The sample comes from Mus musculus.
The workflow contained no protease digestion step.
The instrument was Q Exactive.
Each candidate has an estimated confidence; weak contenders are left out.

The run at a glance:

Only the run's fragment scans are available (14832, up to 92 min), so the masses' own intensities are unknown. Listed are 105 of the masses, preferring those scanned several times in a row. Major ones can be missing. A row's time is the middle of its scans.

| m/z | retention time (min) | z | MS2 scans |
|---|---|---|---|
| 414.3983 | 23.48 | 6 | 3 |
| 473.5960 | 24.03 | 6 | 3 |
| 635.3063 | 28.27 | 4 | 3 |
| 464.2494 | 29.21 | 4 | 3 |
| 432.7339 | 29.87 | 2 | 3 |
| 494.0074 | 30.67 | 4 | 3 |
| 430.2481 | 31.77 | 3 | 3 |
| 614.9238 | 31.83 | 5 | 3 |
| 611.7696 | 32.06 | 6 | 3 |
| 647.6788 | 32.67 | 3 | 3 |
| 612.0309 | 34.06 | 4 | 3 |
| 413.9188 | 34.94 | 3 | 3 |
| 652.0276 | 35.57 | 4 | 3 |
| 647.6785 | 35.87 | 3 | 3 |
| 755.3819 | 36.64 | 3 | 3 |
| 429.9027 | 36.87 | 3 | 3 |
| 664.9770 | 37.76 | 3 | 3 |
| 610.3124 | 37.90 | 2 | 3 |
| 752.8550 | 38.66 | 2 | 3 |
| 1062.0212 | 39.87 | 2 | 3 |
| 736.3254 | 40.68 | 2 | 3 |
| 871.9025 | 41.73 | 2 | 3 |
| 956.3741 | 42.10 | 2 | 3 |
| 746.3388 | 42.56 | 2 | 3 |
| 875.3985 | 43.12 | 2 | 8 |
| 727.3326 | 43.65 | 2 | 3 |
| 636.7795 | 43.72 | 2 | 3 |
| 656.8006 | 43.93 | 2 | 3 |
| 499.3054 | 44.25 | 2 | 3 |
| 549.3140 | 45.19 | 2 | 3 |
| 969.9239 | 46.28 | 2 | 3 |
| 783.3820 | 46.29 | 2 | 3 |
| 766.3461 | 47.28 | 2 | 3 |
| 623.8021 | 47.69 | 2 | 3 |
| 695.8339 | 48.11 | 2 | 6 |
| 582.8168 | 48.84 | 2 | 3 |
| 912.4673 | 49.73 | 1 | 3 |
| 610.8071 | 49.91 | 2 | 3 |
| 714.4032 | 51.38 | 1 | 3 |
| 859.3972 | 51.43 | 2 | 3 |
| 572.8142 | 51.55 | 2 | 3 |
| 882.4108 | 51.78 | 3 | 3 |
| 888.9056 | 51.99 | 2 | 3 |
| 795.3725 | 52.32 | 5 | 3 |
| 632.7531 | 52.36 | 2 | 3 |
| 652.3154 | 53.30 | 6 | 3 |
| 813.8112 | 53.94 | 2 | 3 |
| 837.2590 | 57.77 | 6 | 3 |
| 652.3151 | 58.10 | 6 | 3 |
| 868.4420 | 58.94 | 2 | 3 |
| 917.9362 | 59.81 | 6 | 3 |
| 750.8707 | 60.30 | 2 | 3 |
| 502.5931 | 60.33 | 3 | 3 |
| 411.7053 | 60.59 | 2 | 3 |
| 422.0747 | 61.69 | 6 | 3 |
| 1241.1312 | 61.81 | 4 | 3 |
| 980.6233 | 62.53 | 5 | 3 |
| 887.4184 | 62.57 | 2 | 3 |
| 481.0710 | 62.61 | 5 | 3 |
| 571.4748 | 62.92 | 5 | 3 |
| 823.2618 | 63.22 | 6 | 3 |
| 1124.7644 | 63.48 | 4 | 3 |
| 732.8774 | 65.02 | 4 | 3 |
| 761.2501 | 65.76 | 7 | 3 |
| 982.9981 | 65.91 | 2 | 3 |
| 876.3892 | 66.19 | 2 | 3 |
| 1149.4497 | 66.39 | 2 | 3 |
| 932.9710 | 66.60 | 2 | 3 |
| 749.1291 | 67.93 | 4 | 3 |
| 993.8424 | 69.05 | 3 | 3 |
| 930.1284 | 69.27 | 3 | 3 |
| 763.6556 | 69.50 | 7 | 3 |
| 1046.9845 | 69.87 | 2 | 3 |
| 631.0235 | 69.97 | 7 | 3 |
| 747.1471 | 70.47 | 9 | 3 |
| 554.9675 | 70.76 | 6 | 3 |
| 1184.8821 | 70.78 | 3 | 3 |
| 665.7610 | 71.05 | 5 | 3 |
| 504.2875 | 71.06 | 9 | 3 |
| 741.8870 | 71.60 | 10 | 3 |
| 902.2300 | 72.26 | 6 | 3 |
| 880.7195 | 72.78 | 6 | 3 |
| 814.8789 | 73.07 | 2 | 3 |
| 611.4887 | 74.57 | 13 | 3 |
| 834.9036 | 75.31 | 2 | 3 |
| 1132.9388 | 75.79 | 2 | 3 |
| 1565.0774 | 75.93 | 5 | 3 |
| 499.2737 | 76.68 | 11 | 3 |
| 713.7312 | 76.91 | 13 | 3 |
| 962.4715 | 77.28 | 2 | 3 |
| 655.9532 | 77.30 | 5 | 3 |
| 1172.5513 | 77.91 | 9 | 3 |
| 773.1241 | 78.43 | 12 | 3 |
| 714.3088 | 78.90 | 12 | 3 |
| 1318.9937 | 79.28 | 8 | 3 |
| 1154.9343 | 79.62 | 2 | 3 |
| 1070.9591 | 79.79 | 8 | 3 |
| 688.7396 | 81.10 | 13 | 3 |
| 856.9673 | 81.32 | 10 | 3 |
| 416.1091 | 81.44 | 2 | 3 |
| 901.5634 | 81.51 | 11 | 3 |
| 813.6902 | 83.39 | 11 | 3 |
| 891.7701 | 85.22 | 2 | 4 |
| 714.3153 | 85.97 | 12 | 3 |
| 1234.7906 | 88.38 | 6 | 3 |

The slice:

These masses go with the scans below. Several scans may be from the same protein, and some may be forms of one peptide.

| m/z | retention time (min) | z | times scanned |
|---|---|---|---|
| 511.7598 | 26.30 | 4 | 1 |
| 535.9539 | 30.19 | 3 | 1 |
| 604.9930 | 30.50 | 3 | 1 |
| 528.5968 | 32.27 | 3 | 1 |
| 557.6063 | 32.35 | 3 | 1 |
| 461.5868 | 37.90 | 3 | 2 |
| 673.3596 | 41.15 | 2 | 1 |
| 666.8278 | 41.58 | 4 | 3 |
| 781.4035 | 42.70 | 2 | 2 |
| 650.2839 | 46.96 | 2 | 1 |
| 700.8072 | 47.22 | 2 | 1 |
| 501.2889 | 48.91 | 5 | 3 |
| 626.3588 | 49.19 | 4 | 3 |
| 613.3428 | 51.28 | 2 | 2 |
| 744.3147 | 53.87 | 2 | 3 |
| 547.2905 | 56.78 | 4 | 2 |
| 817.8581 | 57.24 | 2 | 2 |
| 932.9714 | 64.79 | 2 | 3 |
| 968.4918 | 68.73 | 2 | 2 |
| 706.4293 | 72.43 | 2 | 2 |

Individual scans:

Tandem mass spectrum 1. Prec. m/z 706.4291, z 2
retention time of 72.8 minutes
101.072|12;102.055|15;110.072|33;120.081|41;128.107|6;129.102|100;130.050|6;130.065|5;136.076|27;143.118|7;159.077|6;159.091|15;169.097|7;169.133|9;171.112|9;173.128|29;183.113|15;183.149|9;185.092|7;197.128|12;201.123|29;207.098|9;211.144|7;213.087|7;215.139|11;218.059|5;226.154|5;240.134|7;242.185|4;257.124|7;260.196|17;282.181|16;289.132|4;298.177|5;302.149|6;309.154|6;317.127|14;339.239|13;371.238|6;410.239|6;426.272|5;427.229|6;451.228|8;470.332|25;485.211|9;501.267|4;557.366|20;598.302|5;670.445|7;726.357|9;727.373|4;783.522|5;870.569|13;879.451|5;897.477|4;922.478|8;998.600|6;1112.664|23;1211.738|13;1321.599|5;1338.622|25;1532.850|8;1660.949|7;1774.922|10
Fragment annotation: 260.196 (y(2) +KL); 470.332 (y(4) +PL); 557.366 (y(5) +S); 670.445 (y(6) +L); 783.522 (y(7) +L); 870.569 (y(8) +S); 1112.664 (y(10) +NQ); 1211.738 (y(11) +V); 201.123 (b(2) +VT); 242.185 (y(2)-H2O); 183.113 (b(2)-H2O); 282.181 (b(3)-H2O); 173.128 (a(2)); 298.177 (internal LSP); 339.239 (internal PLK); 426.272 (internal SPLK); 101.072 (imm(Q))
Proposed peptide: VTVNQSLLSPLKL
P(correct): 99%
Protein: Keratin, type II cytoskeletal 8 (Krt8, P11679) (or a close relative)

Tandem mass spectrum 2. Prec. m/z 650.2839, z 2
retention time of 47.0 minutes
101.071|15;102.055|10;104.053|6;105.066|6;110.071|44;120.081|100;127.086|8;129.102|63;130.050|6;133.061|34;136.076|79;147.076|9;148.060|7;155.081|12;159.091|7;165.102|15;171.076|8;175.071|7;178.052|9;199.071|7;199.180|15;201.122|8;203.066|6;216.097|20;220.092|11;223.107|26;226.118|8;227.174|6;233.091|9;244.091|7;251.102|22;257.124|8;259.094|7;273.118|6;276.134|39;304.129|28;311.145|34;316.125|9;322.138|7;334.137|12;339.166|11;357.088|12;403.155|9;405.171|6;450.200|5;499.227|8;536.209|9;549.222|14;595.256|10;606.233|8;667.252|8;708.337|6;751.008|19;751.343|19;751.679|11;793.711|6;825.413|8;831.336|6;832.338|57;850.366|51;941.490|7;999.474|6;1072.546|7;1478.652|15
Fragment annotation: 133.061 (y(1) +N); 220.092 (y(2) +S); 334.137 (y(4) +GG); 405.171 (y(5) +A); 549.222 (y(7) +GS); 850.366 (y(10) +PGF); 175.071 (b(2) +SS); 322.138 (b(3) +F); 450.200 (b(4) +Q); 751.343 (b(7) +PGF); 203.066 (y(2)-NH3); 316.125 (y(4)-H2O); 304.129 (b(3)-H2O); 147.076 (a(2)); 216.097 (internal GSA); 273.118 (internal GSAG); 101.071 (imm(Q)); 120.081 (imm(F))
Proposed peptide: SSFQPGFGSAGGSN
P(correct): 99%
Protein: Keratin, type II cytoskeletal 8 (Krt8, P11679) (or a close relative)

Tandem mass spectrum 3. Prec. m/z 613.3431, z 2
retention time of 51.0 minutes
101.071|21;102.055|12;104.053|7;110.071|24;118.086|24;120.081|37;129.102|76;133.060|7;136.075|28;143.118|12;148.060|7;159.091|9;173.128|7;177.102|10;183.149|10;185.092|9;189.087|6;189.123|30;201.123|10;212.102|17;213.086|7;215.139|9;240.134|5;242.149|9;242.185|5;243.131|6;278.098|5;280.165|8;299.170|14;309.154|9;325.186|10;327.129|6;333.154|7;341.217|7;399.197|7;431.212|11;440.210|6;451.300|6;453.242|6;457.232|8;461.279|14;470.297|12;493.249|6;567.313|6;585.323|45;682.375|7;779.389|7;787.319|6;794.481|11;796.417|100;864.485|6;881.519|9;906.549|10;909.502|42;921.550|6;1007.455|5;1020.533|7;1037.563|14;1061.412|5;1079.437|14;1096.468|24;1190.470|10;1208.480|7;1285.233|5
Fragment annotation: 118.086 (y(1) +V); 189.123 (y(2) +A); 242.185 (b(2) +KL); 470.297 (b(4) +EV); 585.323 (b(5) +D); 682.375 (b(6) +P); 796.417 (b(7) +N); 909.502 (b(8) +I); 1037.563 (b(9) +Q); 299.170 (y(3)-H2O); 567.313 (b(5)-H2O); 779.389 (b(7)-NH3); 1020.533 (b(9)-NH3); 325.186 (internal PNI); 327.129 (internal DPN); 440.210 (internal DPNI); 453.242 (internal PNIQ); 101.071 (imm(Q)); 102.055 (imm(E))
Proposed peptide: KLEVDPNIQAV
P(correct): 99%
Protein: Keratin, type II cytoskeletal 8 (Krt8, P11679) (or a close relative)

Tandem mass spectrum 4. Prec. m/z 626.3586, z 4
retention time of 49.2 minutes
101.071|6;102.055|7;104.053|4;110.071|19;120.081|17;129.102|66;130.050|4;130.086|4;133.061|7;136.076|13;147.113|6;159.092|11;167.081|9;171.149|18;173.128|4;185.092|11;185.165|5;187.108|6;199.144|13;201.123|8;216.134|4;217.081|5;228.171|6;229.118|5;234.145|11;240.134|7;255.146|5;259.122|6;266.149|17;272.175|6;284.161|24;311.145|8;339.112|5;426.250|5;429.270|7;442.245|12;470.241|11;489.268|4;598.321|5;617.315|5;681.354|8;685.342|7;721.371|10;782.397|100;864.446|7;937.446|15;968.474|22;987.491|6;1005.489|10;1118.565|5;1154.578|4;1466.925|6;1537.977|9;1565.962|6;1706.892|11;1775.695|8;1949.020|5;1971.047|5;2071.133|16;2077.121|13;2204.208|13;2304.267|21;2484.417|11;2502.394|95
Fragment annotation: 147.113 (y(1) +K); 234.145 (y(2) +S); 721.371 (y(7)); 937.446 (y(9) +SE); 1706.892 (y(16)); 1949.020 (y(18) +IE); 2077.121 (y(19) +K); 2304.267 (y(21) +VK); 199.144 (b(2) +VV); 1565.962 (b(14)); 2071.133 (b(19)); 129.102 (y(1)-H2O); 130.086 (y(1)-NH3); 216.134 (y(2)-H2O); 617.315 (y(6)-NH3); 171.149 (a(2)); 1537.977 (a(14)); 102.055 (imm(E))
Proposed peptide: VVVKKIETRDGKLVSESSDVVSK
P(correct): 90%
Protein: Keratin, type II cytoskeletal 8 (Krt8, P11679) (or a close relative)

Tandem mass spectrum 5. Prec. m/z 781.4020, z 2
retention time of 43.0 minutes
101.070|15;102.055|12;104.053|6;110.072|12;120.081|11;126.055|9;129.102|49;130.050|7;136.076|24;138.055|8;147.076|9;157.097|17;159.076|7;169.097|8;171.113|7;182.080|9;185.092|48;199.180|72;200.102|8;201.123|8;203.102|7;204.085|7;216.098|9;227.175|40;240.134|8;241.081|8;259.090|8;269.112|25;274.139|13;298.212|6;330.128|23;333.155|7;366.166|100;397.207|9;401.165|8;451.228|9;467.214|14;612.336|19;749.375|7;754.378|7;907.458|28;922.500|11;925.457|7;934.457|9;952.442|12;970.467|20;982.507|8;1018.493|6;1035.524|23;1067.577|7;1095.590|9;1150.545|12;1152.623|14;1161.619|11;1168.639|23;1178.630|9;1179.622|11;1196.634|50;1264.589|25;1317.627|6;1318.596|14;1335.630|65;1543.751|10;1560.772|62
Fragment annotation: 182.080 (y(1) +Y); 269.112 (y(2) +S); 366.166 (y(3) +P); 467.214 (y(4) +T); 907.458 (y(8)); 1035.524 (y(9) +Q); 1150.545 (y(10) +D); 1264.589 (y(11) +N); 1335.630 (y(12) +A); 227.175 (b(2) +II); 298.212 (b(3) +A); 982.507 (b(9)); 1095.590 (b(10) +I); 1196.634 (b(11) +T); 1018.493 (y(9)-NH3); 1317.627 (y(12)-H2O); 1318.596 (y(12)-NH3); 1178.630 (b(11)-H2O); 1179.622 (b(11)-NH3); 199.180 (a(2)); 1168.639 (a(11)); 157.097 (internal PS-CO); 185.092 (internal PS); 101.070 (imm(Q)); 136.076 (imm(Y))
Proposed peptide: IIANDQGNRITPSY
P(correct): 99%
Protein: Endoplasmic reticulum chaperone BiP (Hspa5, P20029)

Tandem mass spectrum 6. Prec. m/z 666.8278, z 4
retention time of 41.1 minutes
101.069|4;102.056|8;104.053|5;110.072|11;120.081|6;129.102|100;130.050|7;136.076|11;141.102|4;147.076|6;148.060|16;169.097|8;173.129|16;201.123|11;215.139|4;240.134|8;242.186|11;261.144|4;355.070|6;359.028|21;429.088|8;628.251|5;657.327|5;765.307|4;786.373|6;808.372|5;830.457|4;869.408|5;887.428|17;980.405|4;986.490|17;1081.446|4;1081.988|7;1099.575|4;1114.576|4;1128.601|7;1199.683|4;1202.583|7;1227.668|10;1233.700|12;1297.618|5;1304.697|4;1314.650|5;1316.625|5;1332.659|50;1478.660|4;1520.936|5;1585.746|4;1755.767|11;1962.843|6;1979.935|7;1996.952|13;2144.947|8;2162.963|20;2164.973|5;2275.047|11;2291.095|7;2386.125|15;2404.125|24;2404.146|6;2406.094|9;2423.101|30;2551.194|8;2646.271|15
Fragment annotation: 148.060 (y(1) +E); 261.144 (y(2) +L); 628.251 (y(5) +HDD); 980.405 (y(8) +SQH); 1081.446 (y(9) +T); 2423.101 (y(21)); 808.372 (y(21) 3+); 2551.194 (y(22) +K); 242.186 (b(2) +IK); 1128.601 (b(10)); 1227.668 (b(11) +V); 2404.146 (b(21)); 1202.583 (b(21) 2+); 130.050 (y(1)-H2O); 2406.094 (y(21)-NH3); 2386.125 (b(21)-H2O); 102.056 (imm(E)); 110.072 (imm(H))
Proposed peptide: IKTVETRDGQVINETSQHHDDLE
P(correct): 90%
Protein: Vimentin (Vim, P20152)

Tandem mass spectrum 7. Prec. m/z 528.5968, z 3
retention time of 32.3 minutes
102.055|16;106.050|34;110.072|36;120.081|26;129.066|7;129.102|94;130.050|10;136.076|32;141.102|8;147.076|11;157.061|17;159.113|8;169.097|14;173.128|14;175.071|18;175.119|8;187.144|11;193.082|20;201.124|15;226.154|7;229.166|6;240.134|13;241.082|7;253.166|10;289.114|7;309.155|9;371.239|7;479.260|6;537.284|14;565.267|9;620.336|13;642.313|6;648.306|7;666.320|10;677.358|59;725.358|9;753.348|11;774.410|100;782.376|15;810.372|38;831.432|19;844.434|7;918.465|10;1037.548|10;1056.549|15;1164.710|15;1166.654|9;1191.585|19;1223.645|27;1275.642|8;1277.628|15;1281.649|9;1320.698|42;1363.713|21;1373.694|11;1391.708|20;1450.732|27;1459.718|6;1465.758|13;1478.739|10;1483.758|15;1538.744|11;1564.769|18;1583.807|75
Fragment annotation: 106.050 (y(1) +S); 193.082 (y(2) +S); 620.336 (y(6)); 677.358 (y(7) +G); 774.410 (y(8) +P); 831.432 (y(9) +G); 918.465 (y(10) +S); 175.071 (b(2) +SS); 666.320 (b(6)); 753.348 (b(7) +S); 810.372 (b(8) +G); 1191.585 (b(12)); 1391.708 (b(14) +IS); 1478.739 (b(15) +S); 157.061 (b(2)-H2O); 648.306 (b(6)-H2O); 1373.694 (b(14)-H2O); 147.076 (a(2)); 725.358 (a(7)); 782.376 (a(8)); 1363.713 (a(14)); 1450.732 (a(15)); 120.081 (imm(F))
Proposed peptide: SSRSFTSGPGARISSS
P(correct): 99%
Protein: Keratin, type II cytoskeletal 8 (Krt8, P11679) (or a close relative)

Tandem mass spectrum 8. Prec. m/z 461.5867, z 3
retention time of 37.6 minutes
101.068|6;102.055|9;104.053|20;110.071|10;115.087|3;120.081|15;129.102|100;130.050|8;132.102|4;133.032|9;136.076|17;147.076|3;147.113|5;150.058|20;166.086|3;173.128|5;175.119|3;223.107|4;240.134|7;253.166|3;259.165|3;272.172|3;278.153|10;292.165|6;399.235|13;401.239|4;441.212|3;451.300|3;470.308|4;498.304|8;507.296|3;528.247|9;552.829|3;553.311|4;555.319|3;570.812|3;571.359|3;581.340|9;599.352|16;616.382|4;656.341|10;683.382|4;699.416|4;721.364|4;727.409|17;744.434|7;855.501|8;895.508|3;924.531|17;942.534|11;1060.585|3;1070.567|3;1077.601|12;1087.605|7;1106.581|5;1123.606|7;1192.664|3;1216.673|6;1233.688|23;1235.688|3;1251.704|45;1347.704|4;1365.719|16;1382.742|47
Fragment annotation: 150.058 (y(1) +M); 278.153 (y(2) +K); 441.212 (y(3) +Y); 528.247 (y(4) +S); 656.341 (y(5) +K); 570.812 (y(9) 2+); 130.050 (b(1) +[Acetyl]-S); 399.235 (b(3) +IR); 498.304 (b(4) +V); 599.352 (b(5) +T); 727.409 (b(6) +Q); 855.501 (b(7) +K); 942.534 (b(8) +S); 1233.688 (b(10) +YK); 1235.688 (y(10)-H2O); 581.340 (b(5)-H2O); 924.531 (b(8)-H2O); 1216.673 (b(10)-NH3); 102.055 (a(1)); 470.308 (a(4)); 571.359 (a(5)); 699.416 (a(6)); 1382.742 (prec); 292.165 (internal YK); 507.296 (internal KSYK); 104.053 (imm(M)); 136.076 (imm(Y))
Proposed peptide: [Acetyl]-SIRVTQKSYKM
P(correct): 99%
Protein: Keratin, type II cytoskeletal 8 (Krt8, P11679) (or a close relative)

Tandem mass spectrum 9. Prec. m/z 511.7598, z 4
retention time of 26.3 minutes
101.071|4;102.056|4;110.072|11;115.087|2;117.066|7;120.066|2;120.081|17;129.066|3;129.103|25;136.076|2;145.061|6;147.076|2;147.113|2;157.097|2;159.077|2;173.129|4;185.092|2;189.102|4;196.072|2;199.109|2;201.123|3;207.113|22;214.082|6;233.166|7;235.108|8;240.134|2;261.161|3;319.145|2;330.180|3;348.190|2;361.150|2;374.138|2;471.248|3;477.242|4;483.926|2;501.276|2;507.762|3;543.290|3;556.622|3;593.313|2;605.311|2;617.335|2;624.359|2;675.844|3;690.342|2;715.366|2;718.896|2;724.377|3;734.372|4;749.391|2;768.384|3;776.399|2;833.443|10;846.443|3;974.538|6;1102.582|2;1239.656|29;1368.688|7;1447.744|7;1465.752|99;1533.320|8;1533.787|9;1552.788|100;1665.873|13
Fragment annotation: 846.443 (y(7)); 974.538 (y(8) +K); 1239.656 (y(10) +HQ); 1368.688 (y(11) +E); 1465.752 (y(12) +P); 1552.788 (y(13) +S); 1665.873 (y(14) +L); 833.443 (y(14) 2+); 145.061 (b(2) +GS); 501.276 (y(4)-H2O); 543.290 (y(9)-NH3 2+); 675.844 (y(11)-H2O 2+); 1447.744 (y(12)-H2O); 724.377 (y(12)-H2O 2+); 768.384 (y(13)-NH3 2+); 214.082 (b(3)-H2O); 361.150 (b(4)-H2O); 690.342 (b(13)-H2O 2+); 117.066 (a(2)); 157.097 (internal SP-CO); 173.129 (internal LS-CO); 185.092 (internal SP); 201.123 (internal LS); 207.113 (internal SF-CO); 233.166 (internal FL-CO); 235.108 (internal SF); 261.161 (internal FL); 330.180 (internal SFL-H2O); 348.190 (internal SFL); 101.071 (imm(Q)); 102.056 (imm(E)); 110.072 (imm(H)); 120.081 (imm(F))
Proposed peptide: GSSFLSPEHQKAQQRKES
P(correct): 99%
Protein: Appetite-regulating hormone (Ghrl, Q9EQX0)

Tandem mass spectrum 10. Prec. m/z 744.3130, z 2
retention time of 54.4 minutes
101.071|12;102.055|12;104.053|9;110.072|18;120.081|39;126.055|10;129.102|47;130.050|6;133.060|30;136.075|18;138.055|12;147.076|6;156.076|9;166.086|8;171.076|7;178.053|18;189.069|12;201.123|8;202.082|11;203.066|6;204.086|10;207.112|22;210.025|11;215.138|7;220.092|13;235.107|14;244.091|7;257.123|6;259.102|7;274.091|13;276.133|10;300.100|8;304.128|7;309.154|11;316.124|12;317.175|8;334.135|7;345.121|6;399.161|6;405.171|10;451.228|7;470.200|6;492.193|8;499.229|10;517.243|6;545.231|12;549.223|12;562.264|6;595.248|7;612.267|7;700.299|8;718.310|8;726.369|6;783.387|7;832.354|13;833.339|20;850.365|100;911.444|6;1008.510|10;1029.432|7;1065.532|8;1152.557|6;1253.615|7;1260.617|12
Against scan 2, this peptide measures about 188.06 Da heavier. The peaks in common include scan 2's y(1), y(2), y(4), y(5), y(7) and y(10).
Fragment annotation: 133.060 (y(1) +N); 220.092 (y(2) +S); 334.135 (y(4) +GG); 405.171 (y(5) +A); 549.223 (y(7) +GS); 850.365 (y(10) +PGF); 189.069 (b(2) +GM); 202.082 (y(2)-H2O); 203.066 (y(2)-NH3); 259.102 (y(3)-H2O); 316.124 (y(4)-H2O); 832.354 (y(10)-H2O); 833.339 (y(10)-NH3); 345.121 (b(4)-H2O); 492.193 (b(5)-H2O); 517.243 (internal PGFGSA); 101.071 (imm(Q)); 104.053 (imm(M)); 120.081 (imm(F))
Proposed peptide: GMSSFQPGFGSAGGSN
P(correct): 90%
Protein: Keratin, type II cytoskeletal 8 (Krt8, P11679) (or a close relative)

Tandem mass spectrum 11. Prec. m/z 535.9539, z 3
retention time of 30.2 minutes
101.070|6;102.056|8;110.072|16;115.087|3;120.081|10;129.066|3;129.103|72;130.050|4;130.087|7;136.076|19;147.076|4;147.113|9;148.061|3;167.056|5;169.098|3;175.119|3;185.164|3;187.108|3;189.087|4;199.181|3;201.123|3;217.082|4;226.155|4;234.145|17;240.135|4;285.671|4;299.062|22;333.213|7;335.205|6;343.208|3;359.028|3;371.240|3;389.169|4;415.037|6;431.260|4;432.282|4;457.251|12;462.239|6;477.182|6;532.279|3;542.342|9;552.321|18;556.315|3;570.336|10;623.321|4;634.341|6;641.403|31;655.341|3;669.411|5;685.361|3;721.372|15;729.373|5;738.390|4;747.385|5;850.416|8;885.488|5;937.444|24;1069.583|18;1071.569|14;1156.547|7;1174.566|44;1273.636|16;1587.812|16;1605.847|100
Against scan 4, the neutral mass is about 896.57 Da lighter. Recurring here: that scan's y(1), y(2), y(7) and y(9). Moved by the same mass: scan 4's b(14) to 669.411 (b(6) here), b(19) to 1174.566 (b(11) here).
Fragment annotation: 147.113 (y(1) +K); 234.145 (y(2) +S); 333.213 (y(3) +V); 432.282 (y(4) +V); 634.341 (y(6) +SD); 721.372 (y(7) +S); 850.416 (y(8) +E); 937.444 (y(9) +S); 457.251 (b(4)); 570.336 (b(5) +L); 285.671 (b(5) 2+); 669.411 (b(6) +V); 335.205 (b(6) 2+); 885.488 (b(8) +SE); 1174.566 (b(11) +SSD); 1273.636 (b(12) +V); 129.103 (y(1)-H2O); 130.087 (y(1)-NH3); 552.321 (b(5)-H2O); 1156.547 (b(11)-H2O); 542.342 (a(5)); 1605.847 (prec); 389.169 (internal SSDV); 102.056 (imm(E))
Proposed peptide: RDGKLVSESSDVVSK
P(correct): 99%
Protein: Keratin, type II cytoskeletal 8 (Krt8, P11679) (or a close relative)

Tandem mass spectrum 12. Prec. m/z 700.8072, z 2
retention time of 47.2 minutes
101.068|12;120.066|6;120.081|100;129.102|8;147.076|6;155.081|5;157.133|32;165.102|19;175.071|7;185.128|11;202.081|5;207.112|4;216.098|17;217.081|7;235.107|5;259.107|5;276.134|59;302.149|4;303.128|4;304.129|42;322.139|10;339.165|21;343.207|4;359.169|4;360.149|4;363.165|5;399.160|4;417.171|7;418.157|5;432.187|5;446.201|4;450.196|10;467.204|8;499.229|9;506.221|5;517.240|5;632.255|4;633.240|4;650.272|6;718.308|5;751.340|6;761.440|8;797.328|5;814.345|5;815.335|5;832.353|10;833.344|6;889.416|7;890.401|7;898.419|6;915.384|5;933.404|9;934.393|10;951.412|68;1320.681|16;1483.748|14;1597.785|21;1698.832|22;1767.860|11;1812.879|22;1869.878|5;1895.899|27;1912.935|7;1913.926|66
Against scan 2, this peptide measures about 101.05 Da heavier. Shared peaks include scan 2's b(2), b(3), b(4) and b(7). Moved by the same mass: scan 2's y(5) to 506.221 (y(6) here), y(7) to 650.272 (y(8) here), y(10) to 951.412 (y(11) here).
Fragment annotation: 120.066 (y(1) +T); 506.221 (y(6)); 650.272 (y(8) +GS); 951.412 (y(11) +PGF); 175.071 (b(2) +SS); 322.139 (b(3) +F); 450.196 (b(4) +Q); 751.340 (b(7) +PGF); 216.098 (y(2)-H2O); 217.081 (y(2)-NH3); 303.128 (y(3)-H2O); 360.149 (y(4)-H2O); 417.171 (y(5)-H2O); 418.157 (y(5)-NH3); 632.255 (y(8)-H2O); 633.240 (y(8)-NH3); 933.404 (y(11)-H2O); 934.393 (y(11)-NH3); 304.129 (b(3)-H2O); 432.187 (b(4)-H2O); 147.076 (a(2)); 155.081 (internal PG); 202.081 (internal SN); 207.112 (internal SF-CO); 235.107 (internal SF); 276.134 (internal FQ); 302.149 (internal PGF); 359.169 (internal PGFG); 363.165 (internal SFQ); 446.201 (internal PGFGS); 517.240 (internal PGFGSA); 120.081 (imm(F))
Proposed peptide: SSFQPGFGSAGGSNT
P(correct): 99%
Protein: Keratin, type II cytoskeletal 8 (Krt8, P11679) (or a close relative)

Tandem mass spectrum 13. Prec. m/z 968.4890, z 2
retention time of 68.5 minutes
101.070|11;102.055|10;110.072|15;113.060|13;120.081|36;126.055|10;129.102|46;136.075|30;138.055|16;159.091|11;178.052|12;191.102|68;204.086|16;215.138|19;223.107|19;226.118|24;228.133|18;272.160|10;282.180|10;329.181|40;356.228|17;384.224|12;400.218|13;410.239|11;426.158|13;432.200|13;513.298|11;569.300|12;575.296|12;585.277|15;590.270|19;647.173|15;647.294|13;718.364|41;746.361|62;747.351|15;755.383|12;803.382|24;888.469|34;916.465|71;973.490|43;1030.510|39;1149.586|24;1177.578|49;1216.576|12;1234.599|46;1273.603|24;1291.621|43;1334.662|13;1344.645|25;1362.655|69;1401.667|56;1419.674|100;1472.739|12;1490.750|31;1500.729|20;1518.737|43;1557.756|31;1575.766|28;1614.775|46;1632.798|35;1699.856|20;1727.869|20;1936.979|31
Fragment annotation: 191.102 (y(2) +TA); 432.200 (b(4)); 590.270 (b(6) +GT); 647.294 (b(7) +G); 746.361 (b(8) +V); 803.382 (b(9) +G); 916.465 (b(10) +L); 973.490 (b(11) +G); 1030.510 (b(12) +G); 1177.578 (b(13) +F); 1234.599 (b(14) +G); 1291.621 (b(15) +G); 1362.655 (b(16) +A); 1419.674 (b(17) +G); 1518.737 (b(18) +V); 1575.766 (b(19) +G); 1632.798 (b(20) +G); 400.218 (y(5)-H2O); 1216.576 (b(14)-H2O); 1273.603 (b(15)-H2O); 1344.645 (b(16)-H2O); 1401.667 (b(17)-H2O); 1500.729 (b(18)-H2O); 1557.756 (b(19)-H2O); 1614.775 (b(20)-H2O); 1727.869 (b(21)-H2O); 718.364 (a(8)); 888.469 (a(10)); 1149.586 (a(13)); 1334.662 (a(16)); 1490.750 (a(18)); 215.138 (internal IT); 228.133 (internal GLG); 272.160 (internal GIT); 329.181 (internal GGIT); 120.081 (imm(F))
Proposed peptide: RGSMGTGVGLGGFGGAGVGGITA
P(correct): 99%
Protein: Keratin, type II cytoskeletal 8 (Krt8, P11679) (or a close relative)

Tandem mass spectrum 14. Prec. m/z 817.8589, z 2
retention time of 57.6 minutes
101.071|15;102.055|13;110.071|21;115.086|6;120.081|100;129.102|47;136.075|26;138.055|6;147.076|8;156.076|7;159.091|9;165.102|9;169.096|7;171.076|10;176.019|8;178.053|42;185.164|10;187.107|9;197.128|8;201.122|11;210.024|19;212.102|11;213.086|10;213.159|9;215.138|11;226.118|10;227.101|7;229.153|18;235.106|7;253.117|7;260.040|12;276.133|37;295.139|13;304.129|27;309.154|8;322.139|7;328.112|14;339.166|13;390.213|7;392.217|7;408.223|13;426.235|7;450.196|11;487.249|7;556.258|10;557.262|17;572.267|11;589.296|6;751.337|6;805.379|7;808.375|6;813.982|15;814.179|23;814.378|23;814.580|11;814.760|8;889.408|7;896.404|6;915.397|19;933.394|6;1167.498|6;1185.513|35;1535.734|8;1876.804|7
Compared with scan 12, the neutral mass is about 234.10 Da heavier. The peaks in common include scan 12's b(3), b(4) and b(7). Shifted by that mass: that scan's y(11) to 1185.513 (y(13) here).
Fragment annotation: 253.117 (y(2) +FS); 1185.513 (y(13)); 322.139 (b(3) +SSF); 450.196 (b(4) +Q); 751.337 (b(7) +PGF); 1167.498 (b(13)); 235.106 (y(2)-H2O); 304.129 (b(3)-H2O); 147.076 (a(2)); 101.071 (imm(Q)); 120.081 (imm(F))
Proposed peptide: SSFQPGFGSAGGSNTFS
P(correct): 90%
Protein: Keratin, type II cytoskeletal 8 (Krt8, P11679) (or a close relative)

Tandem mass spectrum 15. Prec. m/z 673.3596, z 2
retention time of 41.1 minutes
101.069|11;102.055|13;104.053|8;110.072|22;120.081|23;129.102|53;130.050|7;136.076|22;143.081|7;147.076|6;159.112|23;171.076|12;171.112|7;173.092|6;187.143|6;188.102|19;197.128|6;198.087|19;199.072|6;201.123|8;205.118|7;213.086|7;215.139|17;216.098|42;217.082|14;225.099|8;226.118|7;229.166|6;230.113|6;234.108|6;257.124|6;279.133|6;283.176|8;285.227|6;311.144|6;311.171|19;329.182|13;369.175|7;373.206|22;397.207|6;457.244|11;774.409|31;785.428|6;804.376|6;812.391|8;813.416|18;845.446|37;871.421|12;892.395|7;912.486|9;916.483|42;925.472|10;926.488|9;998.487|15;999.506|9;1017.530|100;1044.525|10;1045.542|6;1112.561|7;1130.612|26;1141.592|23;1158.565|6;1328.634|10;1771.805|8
Fragment annotation: 205.118 (y(2) +VS); 774.409 (y(8)); 845.446 (y(9) +A); 916.483 (y(10) +A); 1017.530 (y(11) +T); 1130.612 (y(12) +I); 216.098 (b(2) +NT); 329.182 (b(3) +I); 785.428 (b(8)); 1141.592 (b(12)); 198.087 (b(2)-H2O); 199.072 (b(2)-NH3); 311.171 (b(3)-H2O); 188.102 (a(2)); 143.081 (internal AA); 171.112 (internal LG); 173.092 (internal TA); 187.143 (internal TI-CO); 197.128 (internal TI-H2O); 215.139 (internal TI); 102.055 (imm(E))
Proposed peptide: NTITAAGRLGGEVS
P(correct): 99%
Protein: Electron transfer flavoprotein subunit alpha, mitochondrial (Etfa, Q99LC5)

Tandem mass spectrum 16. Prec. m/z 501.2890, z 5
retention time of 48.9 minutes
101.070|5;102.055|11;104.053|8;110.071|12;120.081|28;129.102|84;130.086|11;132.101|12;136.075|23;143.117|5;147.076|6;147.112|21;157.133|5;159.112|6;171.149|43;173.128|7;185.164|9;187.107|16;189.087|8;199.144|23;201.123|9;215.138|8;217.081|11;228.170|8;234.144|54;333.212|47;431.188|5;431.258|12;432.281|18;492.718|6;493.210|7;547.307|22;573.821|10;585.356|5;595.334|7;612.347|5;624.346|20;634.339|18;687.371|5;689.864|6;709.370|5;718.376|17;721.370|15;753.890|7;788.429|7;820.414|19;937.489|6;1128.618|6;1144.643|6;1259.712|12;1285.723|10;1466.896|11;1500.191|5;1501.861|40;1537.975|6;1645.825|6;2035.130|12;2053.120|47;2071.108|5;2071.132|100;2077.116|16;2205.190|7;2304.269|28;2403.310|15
Same neutral mass as scan 4, in a different charge state and at about the same time. Shared peaks include scan 4's b(2), b(19), y(1), y(2), y(7), y(19) and y(21).
Fragment annotation: 147.112 (y(1) +K); 234.144 (y(2) +S); 333.212 (y(3) +V); 432.281 (y(4) +V); 547.307 (y(5) +D); 634.339 (y(6) +S); 721.370 (y(7) +S); 2077.116 (y(19)); 2205.190 (y(20) +K); 2304.269 (y(21) +V); 199.144 (b(2) +VV); 1466.896 (b(13)); 2071.132 (b(19)); 129.102 (y(1)-H2O); 130.086 (y(1)-NH3); 2053.120 (b(19)-H2O); 171.149 (a(2)); 159.112 (internal VS-CO); 187.107 (internal VS); 189.087 (internal SE-CO); 217.081 (internal SE); 228.170 (internal VK); 102.055 (imm(E))
Proposed peptide: VVVKKIETRDGKLVSESSDVVSK
P(correct): 99%
Protein: Keratin, type II cytoskeletal 8 (Krt8, P11679) (or a close relative)

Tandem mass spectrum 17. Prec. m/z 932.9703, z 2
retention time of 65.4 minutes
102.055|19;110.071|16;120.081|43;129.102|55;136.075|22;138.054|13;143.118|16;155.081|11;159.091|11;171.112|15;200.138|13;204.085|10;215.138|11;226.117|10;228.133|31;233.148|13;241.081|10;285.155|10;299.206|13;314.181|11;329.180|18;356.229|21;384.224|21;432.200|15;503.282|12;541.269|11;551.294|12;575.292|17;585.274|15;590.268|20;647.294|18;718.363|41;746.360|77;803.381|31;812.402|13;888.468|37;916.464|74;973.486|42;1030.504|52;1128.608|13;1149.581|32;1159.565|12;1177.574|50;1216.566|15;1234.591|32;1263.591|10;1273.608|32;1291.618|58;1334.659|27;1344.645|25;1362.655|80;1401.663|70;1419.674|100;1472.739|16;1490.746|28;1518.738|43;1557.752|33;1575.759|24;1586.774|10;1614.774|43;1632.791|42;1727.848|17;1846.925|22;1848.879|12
Against scan 13, the neutral mass is about 71.04 Da lighter. Recurring here: scan 13's b(13), b(14), b(15), b(16), b(17), b(18), b(19) and b(20).
Fragment annotation: 233.148 (y(2) +IT); 503.282 (y(6)); 432.200 (b(4)); 590.268 (b(6) +GT); 647.294 (b(7) +G); 746.360 (b(8) +V); 803.381 (b(9) +G); 916.464 (b(10) +L); 973.486 (b(11) +G); 1030.504 (b(12) +G); 1177.574 (b(13) +F); 1234.591 (b(14) +G); 1291.618 (b(15) +G); 1362.655 (b(16) +A); 1419.674 (b(17) +G); 1518.738 (b(18) +V); 1575.759 (b(19) +G); 1632.791 (b(20) +G); 102.055 (y(1)-H2O); 215.138 (y(2)-H2O); 329.180 (y(4)-H2O); 1159.565 (b(13)-H2O); 1273.608 (b(15)-H2O); 1344.645 (b(16)-H2O); 1401.663 (b(17)-H2O); 1557.752 (b(19)-H2O); 1614.774 (b(20)-H2O); 1727.848 (b(21)-H2O); 718.363 (a(8)); 888.468 (a(10)); 1149.581 (a(13)); 1334.659 (a(16)); 1490.746 (a(18)); 143.118 (internal GL-CO); 171.112 (internal GL); 228.133 (internal GLG); 285.155 (internal GLGG); 120.081 (imm(F))
Proposed peptide: RGSMGTGVGLGGFGGAGVGGIT
P(correct): 99%
Protein: Keratin, type II cytoskeletal 8 (Krt8, P11679) (or a close relative)

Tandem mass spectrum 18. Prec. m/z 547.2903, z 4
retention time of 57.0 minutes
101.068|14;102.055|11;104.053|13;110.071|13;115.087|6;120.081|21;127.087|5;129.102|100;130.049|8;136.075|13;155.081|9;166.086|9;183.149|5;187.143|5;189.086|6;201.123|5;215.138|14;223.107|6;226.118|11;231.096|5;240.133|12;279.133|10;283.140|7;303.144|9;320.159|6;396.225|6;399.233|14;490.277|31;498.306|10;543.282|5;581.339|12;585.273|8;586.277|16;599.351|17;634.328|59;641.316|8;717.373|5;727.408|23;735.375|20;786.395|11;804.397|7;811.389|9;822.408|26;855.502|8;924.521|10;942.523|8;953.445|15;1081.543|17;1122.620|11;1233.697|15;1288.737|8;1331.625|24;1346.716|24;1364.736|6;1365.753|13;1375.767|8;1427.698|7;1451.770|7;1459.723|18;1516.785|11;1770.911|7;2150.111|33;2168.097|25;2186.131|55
Against scan 8, this peptide measures about 803.39 Da heavier. The peaks in common include scan 8's b(1), b(3), b(4), b(5), b(6), b(7), b(8) and b(10). Moved by the same mass: scan 8's y(1) to 953.445 (y(9) here), y(2) to 1081.543 (y(10) here), y(4) to 1331.625 (y(12) here), y(5) to 1459.723 (y(13) here).
Fragment annotation: 166.086 (y(1) +F); 490.277 (y(4) +PRA); 634.328 (y(6) +SG); 735.375 (y(7) +T); 822.408 (y(8) +S); 953.445 (y(9) +M); 1081.543 (y(10) +K); 1331.625 (y(12) +SY); 1459.723 (y(13) +K); 130.049 (b(1) +[Acetyl]-S); 399.233 (b(3) +IR); 498.306 (b(4) +V); 599.351 (b(5) +T); 727.408 (b(6) +Q); 855.502 (b(7) +K); 942.523 (b(8) +S); 1233.697 (b(10) +YK); 1364.736 (b(11) +M); 1451.770 (b(12) +S); 717.373 (y(7)-H2O); 804.397 (y(8)-H2O); 581.339 (b(5)-H2O); 924.521 (b(8)-H2O); 1346.716 (b(11)-H2O); 102.055 (a(1)); 215.138 (a(2)); 2186.131 (prec); 127.087 (internal GP-CO); 155.081 (internal GP); 189.086 (internal ST); 201.123 (internal VT); 104.053 (imm(M)); 120.081 (imm(F)); 136.075 (imm(Y))
Proposed peptide: [Acetyl]-SIRVTQKSYKMSTSGPRAF
P(correct): 99%
Protein: Keratin, type II cytoskeletal 8 (Krt8, P11679) (or a close relative)

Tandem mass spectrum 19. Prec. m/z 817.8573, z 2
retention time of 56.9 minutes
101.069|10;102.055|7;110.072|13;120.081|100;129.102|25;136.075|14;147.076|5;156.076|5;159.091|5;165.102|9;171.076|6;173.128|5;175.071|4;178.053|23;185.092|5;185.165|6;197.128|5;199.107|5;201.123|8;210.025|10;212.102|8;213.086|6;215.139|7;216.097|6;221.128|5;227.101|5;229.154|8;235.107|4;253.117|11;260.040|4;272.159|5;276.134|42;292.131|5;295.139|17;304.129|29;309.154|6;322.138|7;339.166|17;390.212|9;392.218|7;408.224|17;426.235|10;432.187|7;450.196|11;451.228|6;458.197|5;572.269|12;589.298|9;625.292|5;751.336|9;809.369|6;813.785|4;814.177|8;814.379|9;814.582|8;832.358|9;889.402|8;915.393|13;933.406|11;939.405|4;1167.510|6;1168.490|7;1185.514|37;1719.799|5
Same precursor as scan 14. Shared peaks include that scan's b(3), b(4), b(7), b(13), y(2) and y(13).
Fragment annotation: 253.117 (y(2) +FS); 1185.514 (y(13)); 175.071 (b(2) +SS); 322.138 (b(3) +F); 450.196 (b(4) +Q); 751.336 (b(7) +PGF); 1167.510 (b(13)); 235.107 (y(2)-H2O); 1168.490 (y(13)-NH3); 304.129 (b(3)-H2O); 432.187 (b(4)-H2O); 147.076 (a(2)); 216.097 (internal GSA); 120.081 (imm(F))
Proposed peptide: SSFQPGFGSAGGSNTFS
P(correct): 90%
Protein: Keratin, type II cytoskeletal 8 (Krt8, P11679) (or a close relative)

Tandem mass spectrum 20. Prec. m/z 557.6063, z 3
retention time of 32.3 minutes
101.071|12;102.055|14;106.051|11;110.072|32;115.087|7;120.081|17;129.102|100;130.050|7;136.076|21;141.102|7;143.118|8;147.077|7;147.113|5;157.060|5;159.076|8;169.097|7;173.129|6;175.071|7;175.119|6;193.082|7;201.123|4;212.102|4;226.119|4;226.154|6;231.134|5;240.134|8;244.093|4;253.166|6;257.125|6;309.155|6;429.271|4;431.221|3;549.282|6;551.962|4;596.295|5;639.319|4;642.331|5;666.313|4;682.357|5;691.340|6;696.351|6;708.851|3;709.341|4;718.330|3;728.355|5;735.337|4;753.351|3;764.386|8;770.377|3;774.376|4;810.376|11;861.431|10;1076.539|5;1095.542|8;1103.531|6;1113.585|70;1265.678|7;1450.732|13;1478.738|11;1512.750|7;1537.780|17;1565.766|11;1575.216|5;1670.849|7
Compared with scan 7, the neutral mass is about 87.03 Da heavier. The peaks in common include that scan's b(2), b(6), b(7), b(8), b(15), y(1) and y(2). Shifted by that mass: that scan's y(7) to 764.386 (y(8) here), y(8) to 861.431 (y(9) here).
Fragment annotation: 106.051 (y(1) +S); 193.082 (y(2) +S); 764.386 (y(8)); 861.431 (y(9) +P); 431.221 (y(9) 2+); 175.071 (b(2) +SS); 666.313 (b(6)); 753.351 (b(7) +S); 810.376 (b(8) +G); 596.295 (b(12) 2+); 696.351 (b(14) 2+ +IS); 1478.738 (b(15) +S); 1565.766 (b(16) +S); 157.060 (b(2)-H2O); 735.337 (b(7)-H2O); 774.376 (b(16)-H2O 2+); 147.077 (a(2)); 1450.732 (a(15)); 212.102 (internal GPG); 226.119 (internal PGA); 120.081 (imm(F))
Proposed peptide: SSRSFTSGPGARISSSS
P(correct): 99%
Protein: Keratin, type II cytoskeletal 8 (Krt8, P11679) (or a close relative)

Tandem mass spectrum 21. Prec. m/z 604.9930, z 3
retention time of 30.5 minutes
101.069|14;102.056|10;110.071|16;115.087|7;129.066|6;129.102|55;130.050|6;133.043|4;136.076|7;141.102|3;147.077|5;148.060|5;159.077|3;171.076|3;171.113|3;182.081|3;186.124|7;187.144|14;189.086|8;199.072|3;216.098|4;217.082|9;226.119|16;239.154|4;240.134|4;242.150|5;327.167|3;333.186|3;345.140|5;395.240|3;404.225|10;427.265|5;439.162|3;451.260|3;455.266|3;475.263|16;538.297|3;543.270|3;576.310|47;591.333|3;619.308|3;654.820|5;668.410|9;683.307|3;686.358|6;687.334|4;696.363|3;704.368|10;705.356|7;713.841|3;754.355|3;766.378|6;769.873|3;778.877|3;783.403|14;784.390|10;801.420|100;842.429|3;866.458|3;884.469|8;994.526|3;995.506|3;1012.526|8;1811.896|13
Fragment annotation: 333.186 (y(3) +ARS); 404.225 (y(4) +A); 475.263 (y(5) +A); 576.310 (y(6) +T); 704.368 (y(7) +Q); 801.420 (y(8) +P); 171.113 (b(2) +LG); 427.265 (b(4) +KQ); 668.410 (b(6) +LQ); 686.358 (y(7)-H2O); 687.334 (y(7)-NH3); 783.403 (y(8)-H2O); 784.390 (y(8)-NH3); 141.102 (b(3)-H2O 2+); 994.526 (b(9)-H2O); 995.506 (b(9)-NH3); 696.363 (b(13)-H2O 2+); 186.124 (internal GK); 189.086 (internal SE-CO); 199.072 (internal SE-H2O); 216.098 (internal QS); 217.082 (internal SE); 226.119 (internal QP); 242.150 (internal QL); 327.167 (internal PQT); 345.140 (internal QSE); 102.056 (imm(E))
Proposed peptide: LGKQLQSEQPQTAAARS
P(correct): 99%
Protein: V-type proton ATPase subunit H (Atp6v1h, Q8BVE3)

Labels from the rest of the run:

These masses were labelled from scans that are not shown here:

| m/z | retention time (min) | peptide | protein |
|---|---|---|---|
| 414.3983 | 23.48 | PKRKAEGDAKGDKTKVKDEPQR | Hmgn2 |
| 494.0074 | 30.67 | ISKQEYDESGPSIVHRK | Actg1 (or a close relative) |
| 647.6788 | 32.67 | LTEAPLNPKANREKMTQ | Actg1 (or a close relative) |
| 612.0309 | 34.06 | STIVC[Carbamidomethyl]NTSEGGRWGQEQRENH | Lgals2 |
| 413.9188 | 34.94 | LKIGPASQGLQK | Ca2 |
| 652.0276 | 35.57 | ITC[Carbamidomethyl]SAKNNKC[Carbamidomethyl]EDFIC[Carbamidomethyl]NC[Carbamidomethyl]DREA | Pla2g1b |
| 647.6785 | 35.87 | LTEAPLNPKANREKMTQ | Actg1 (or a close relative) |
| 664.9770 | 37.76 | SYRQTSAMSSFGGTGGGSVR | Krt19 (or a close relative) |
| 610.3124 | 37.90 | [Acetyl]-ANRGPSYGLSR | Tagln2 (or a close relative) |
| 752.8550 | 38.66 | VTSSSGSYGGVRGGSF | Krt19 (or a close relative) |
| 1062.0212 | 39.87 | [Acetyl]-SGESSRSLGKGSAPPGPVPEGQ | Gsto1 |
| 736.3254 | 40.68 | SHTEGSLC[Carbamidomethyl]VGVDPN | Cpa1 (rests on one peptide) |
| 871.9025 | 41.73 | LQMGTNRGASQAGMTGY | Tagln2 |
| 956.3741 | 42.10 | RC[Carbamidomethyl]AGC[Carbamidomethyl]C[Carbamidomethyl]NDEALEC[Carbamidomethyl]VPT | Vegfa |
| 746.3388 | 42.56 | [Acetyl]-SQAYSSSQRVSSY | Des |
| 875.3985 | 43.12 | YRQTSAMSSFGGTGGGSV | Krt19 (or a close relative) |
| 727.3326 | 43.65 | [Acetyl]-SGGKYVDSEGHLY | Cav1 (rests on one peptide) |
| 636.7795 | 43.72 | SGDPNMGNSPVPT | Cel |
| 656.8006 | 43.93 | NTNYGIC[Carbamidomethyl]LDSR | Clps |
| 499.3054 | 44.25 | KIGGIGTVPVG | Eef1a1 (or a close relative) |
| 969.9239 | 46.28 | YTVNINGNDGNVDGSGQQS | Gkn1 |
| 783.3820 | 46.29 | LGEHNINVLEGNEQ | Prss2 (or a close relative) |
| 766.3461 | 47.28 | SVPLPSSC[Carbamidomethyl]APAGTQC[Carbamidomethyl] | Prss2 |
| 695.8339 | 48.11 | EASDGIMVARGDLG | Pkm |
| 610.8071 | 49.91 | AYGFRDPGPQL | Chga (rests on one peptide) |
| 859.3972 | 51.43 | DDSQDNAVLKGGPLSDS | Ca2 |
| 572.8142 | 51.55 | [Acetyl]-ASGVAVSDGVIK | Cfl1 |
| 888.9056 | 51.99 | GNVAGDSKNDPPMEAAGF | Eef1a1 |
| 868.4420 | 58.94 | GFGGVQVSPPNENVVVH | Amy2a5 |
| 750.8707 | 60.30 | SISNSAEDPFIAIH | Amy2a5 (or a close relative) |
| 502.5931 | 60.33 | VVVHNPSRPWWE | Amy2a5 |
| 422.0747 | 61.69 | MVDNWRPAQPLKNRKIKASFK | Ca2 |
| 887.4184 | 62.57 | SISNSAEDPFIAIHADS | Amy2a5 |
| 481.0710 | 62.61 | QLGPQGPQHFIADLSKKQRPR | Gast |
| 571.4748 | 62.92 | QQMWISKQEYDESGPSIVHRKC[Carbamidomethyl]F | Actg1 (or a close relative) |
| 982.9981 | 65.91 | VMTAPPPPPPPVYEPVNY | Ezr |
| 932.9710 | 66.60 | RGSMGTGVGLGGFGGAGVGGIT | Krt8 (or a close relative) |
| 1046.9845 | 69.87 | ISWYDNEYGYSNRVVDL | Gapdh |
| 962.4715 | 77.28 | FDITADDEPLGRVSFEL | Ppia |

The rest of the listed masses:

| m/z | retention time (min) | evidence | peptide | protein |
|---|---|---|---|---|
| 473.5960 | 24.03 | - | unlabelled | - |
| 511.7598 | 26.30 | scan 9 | GSSFLSPEHQKAQQRKES | Ghrl |
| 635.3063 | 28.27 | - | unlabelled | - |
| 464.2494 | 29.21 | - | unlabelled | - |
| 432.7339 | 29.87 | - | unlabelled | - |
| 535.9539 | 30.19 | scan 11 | RDGKLVSESSDVVSK | Krt8 (or a close relative) |
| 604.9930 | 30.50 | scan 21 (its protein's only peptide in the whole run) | LGKQLQSEQPQTAAARS | Atp6v1h (rests on one peptide) |
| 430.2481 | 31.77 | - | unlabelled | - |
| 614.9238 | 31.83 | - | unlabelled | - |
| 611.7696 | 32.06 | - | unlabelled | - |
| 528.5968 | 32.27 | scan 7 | SSRSFTSGPGARISSS | Krt8 (or a close relative) |
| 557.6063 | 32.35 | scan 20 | SSRSFTSGPGARISSSS | Krt8 (or a close relative) |
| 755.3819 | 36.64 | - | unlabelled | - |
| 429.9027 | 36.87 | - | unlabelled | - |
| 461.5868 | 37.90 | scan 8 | [Acetyl]-SIRVTQKSYKM | Krt8 (or a close relative) |
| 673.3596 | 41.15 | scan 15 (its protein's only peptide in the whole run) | NTITAAGRLGGEVS | Etfa (rests on one peptide) |
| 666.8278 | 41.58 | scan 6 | IKTVETRDGQVINETSQHHDDLE | Vim |
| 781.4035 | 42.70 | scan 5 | IIANDQGNRITPSY | Hspa5 |
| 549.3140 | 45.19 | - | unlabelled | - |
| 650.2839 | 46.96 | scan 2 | SSFQPGFGSAGGSN | Krt8 (or a close relative) |
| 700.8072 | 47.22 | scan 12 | SSFQPGFGSAGGSNT | Krt8 (or a close relative) |
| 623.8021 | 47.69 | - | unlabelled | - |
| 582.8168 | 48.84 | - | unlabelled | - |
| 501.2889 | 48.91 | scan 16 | VVVKKIETRDGKLVSESSDVVSK | Krt8 (or a close relative) |
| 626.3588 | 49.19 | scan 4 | VVVKKIETRDGKLVSESSDVVSK | Krt8 (or a close relative) |
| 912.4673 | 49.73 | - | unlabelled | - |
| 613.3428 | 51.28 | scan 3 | KLEVDPNIQAV | Krt8 (or a close relative) |
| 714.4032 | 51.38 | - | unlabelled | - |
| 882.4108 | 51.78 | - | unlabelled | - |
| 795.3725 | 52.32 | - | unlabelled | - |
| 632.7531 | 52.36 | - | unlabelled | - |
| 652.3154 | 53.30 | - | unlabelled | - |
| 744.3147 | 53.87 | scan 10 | GMSSFQPGFGSAGGSN | Krt8 (or a close relative) |
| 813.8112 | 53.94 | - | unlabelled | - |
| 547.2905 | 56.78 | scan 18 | [Acetyl]-SIRVTQKSYKMSTSGPRAF | Krt8 (or a close relative) |
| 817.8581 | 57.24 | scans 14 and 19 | SSFQPGFGSAGGSNTFS | Krt8 (or a close relative) |
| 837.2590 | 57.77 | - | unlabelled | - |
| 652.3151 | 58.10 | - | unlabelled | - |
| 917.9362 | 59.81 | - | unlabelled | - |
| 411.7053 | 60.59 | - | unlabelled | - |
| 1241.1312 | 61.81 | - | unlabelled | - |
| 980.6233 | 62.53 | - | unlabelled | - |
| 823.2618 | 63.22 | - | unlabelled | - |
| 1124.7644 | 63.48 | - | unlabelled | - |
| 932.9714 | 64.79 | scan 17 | RGSMGTGVGLGGFGGAGVGGIT | Krt8 (or a close relative) |
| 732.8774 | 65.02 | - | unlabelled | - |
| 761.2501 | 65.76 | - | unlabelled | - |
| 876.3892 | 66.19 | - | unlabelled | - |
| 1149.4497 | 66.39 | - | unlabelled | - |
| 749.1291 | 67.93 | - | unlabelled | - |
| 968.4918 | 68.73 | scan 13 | RGSMGTGVGLGGFGGAGVGGITA | Krt8 (or a close relative) |
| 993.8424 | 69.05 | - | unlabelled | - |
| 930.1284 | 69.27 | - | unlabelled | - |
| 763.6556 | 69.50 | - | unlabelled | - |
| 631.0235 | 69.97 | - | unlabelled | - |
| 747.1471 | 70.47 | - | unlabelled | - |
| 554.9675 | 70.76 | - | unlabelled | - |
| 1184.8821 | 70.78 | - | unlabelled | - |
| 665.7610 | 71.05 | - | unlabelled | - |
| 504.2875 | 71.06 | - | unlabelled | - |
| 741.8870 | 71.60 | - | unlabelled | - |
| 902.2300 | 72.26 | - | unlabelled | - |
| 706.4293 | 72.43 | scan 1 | VTVNQSLLSPLKL | Krt8 (or a close relative) |
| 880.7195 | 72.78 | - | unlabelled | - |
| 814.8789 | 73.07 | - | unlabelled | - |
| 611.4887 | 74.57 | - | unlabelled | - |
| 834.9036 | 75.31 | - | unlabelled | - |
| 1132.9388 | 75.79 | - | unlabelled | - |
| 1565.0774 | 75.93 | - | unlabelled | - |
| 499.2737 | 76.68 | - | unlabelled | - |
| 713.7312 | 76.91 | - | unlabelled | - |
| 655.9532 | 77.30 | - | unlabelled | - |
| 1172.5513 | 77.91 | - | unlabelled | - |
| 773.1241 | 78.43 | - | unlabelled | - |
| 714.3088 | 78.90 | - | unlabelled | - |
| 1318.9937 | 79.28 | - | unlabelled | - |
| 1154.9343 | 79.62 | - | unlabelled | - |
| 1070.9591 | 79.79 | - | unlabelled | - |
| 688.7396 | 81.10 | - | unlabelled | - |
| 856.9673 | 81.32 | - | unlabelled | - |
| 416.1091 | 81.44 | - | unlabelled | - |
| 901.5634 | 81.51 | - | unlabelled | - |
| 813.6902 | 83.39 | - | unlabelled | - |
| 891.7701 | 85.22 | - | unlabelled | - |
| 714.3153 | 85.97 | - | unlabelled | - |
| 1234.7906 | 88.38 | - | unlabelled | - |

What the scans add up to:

- Scans 1, 2, 3, 4, 7, 8, 10, 11, 12, 13, 14, 16, 17, 18, 19 and 20: 14 peptides of Keratin, type II cytoskeletal 8 (Krt8, P11679). These scans cover residues 2-37, 49-93, 444-462 and 468-490 of its 490 residues.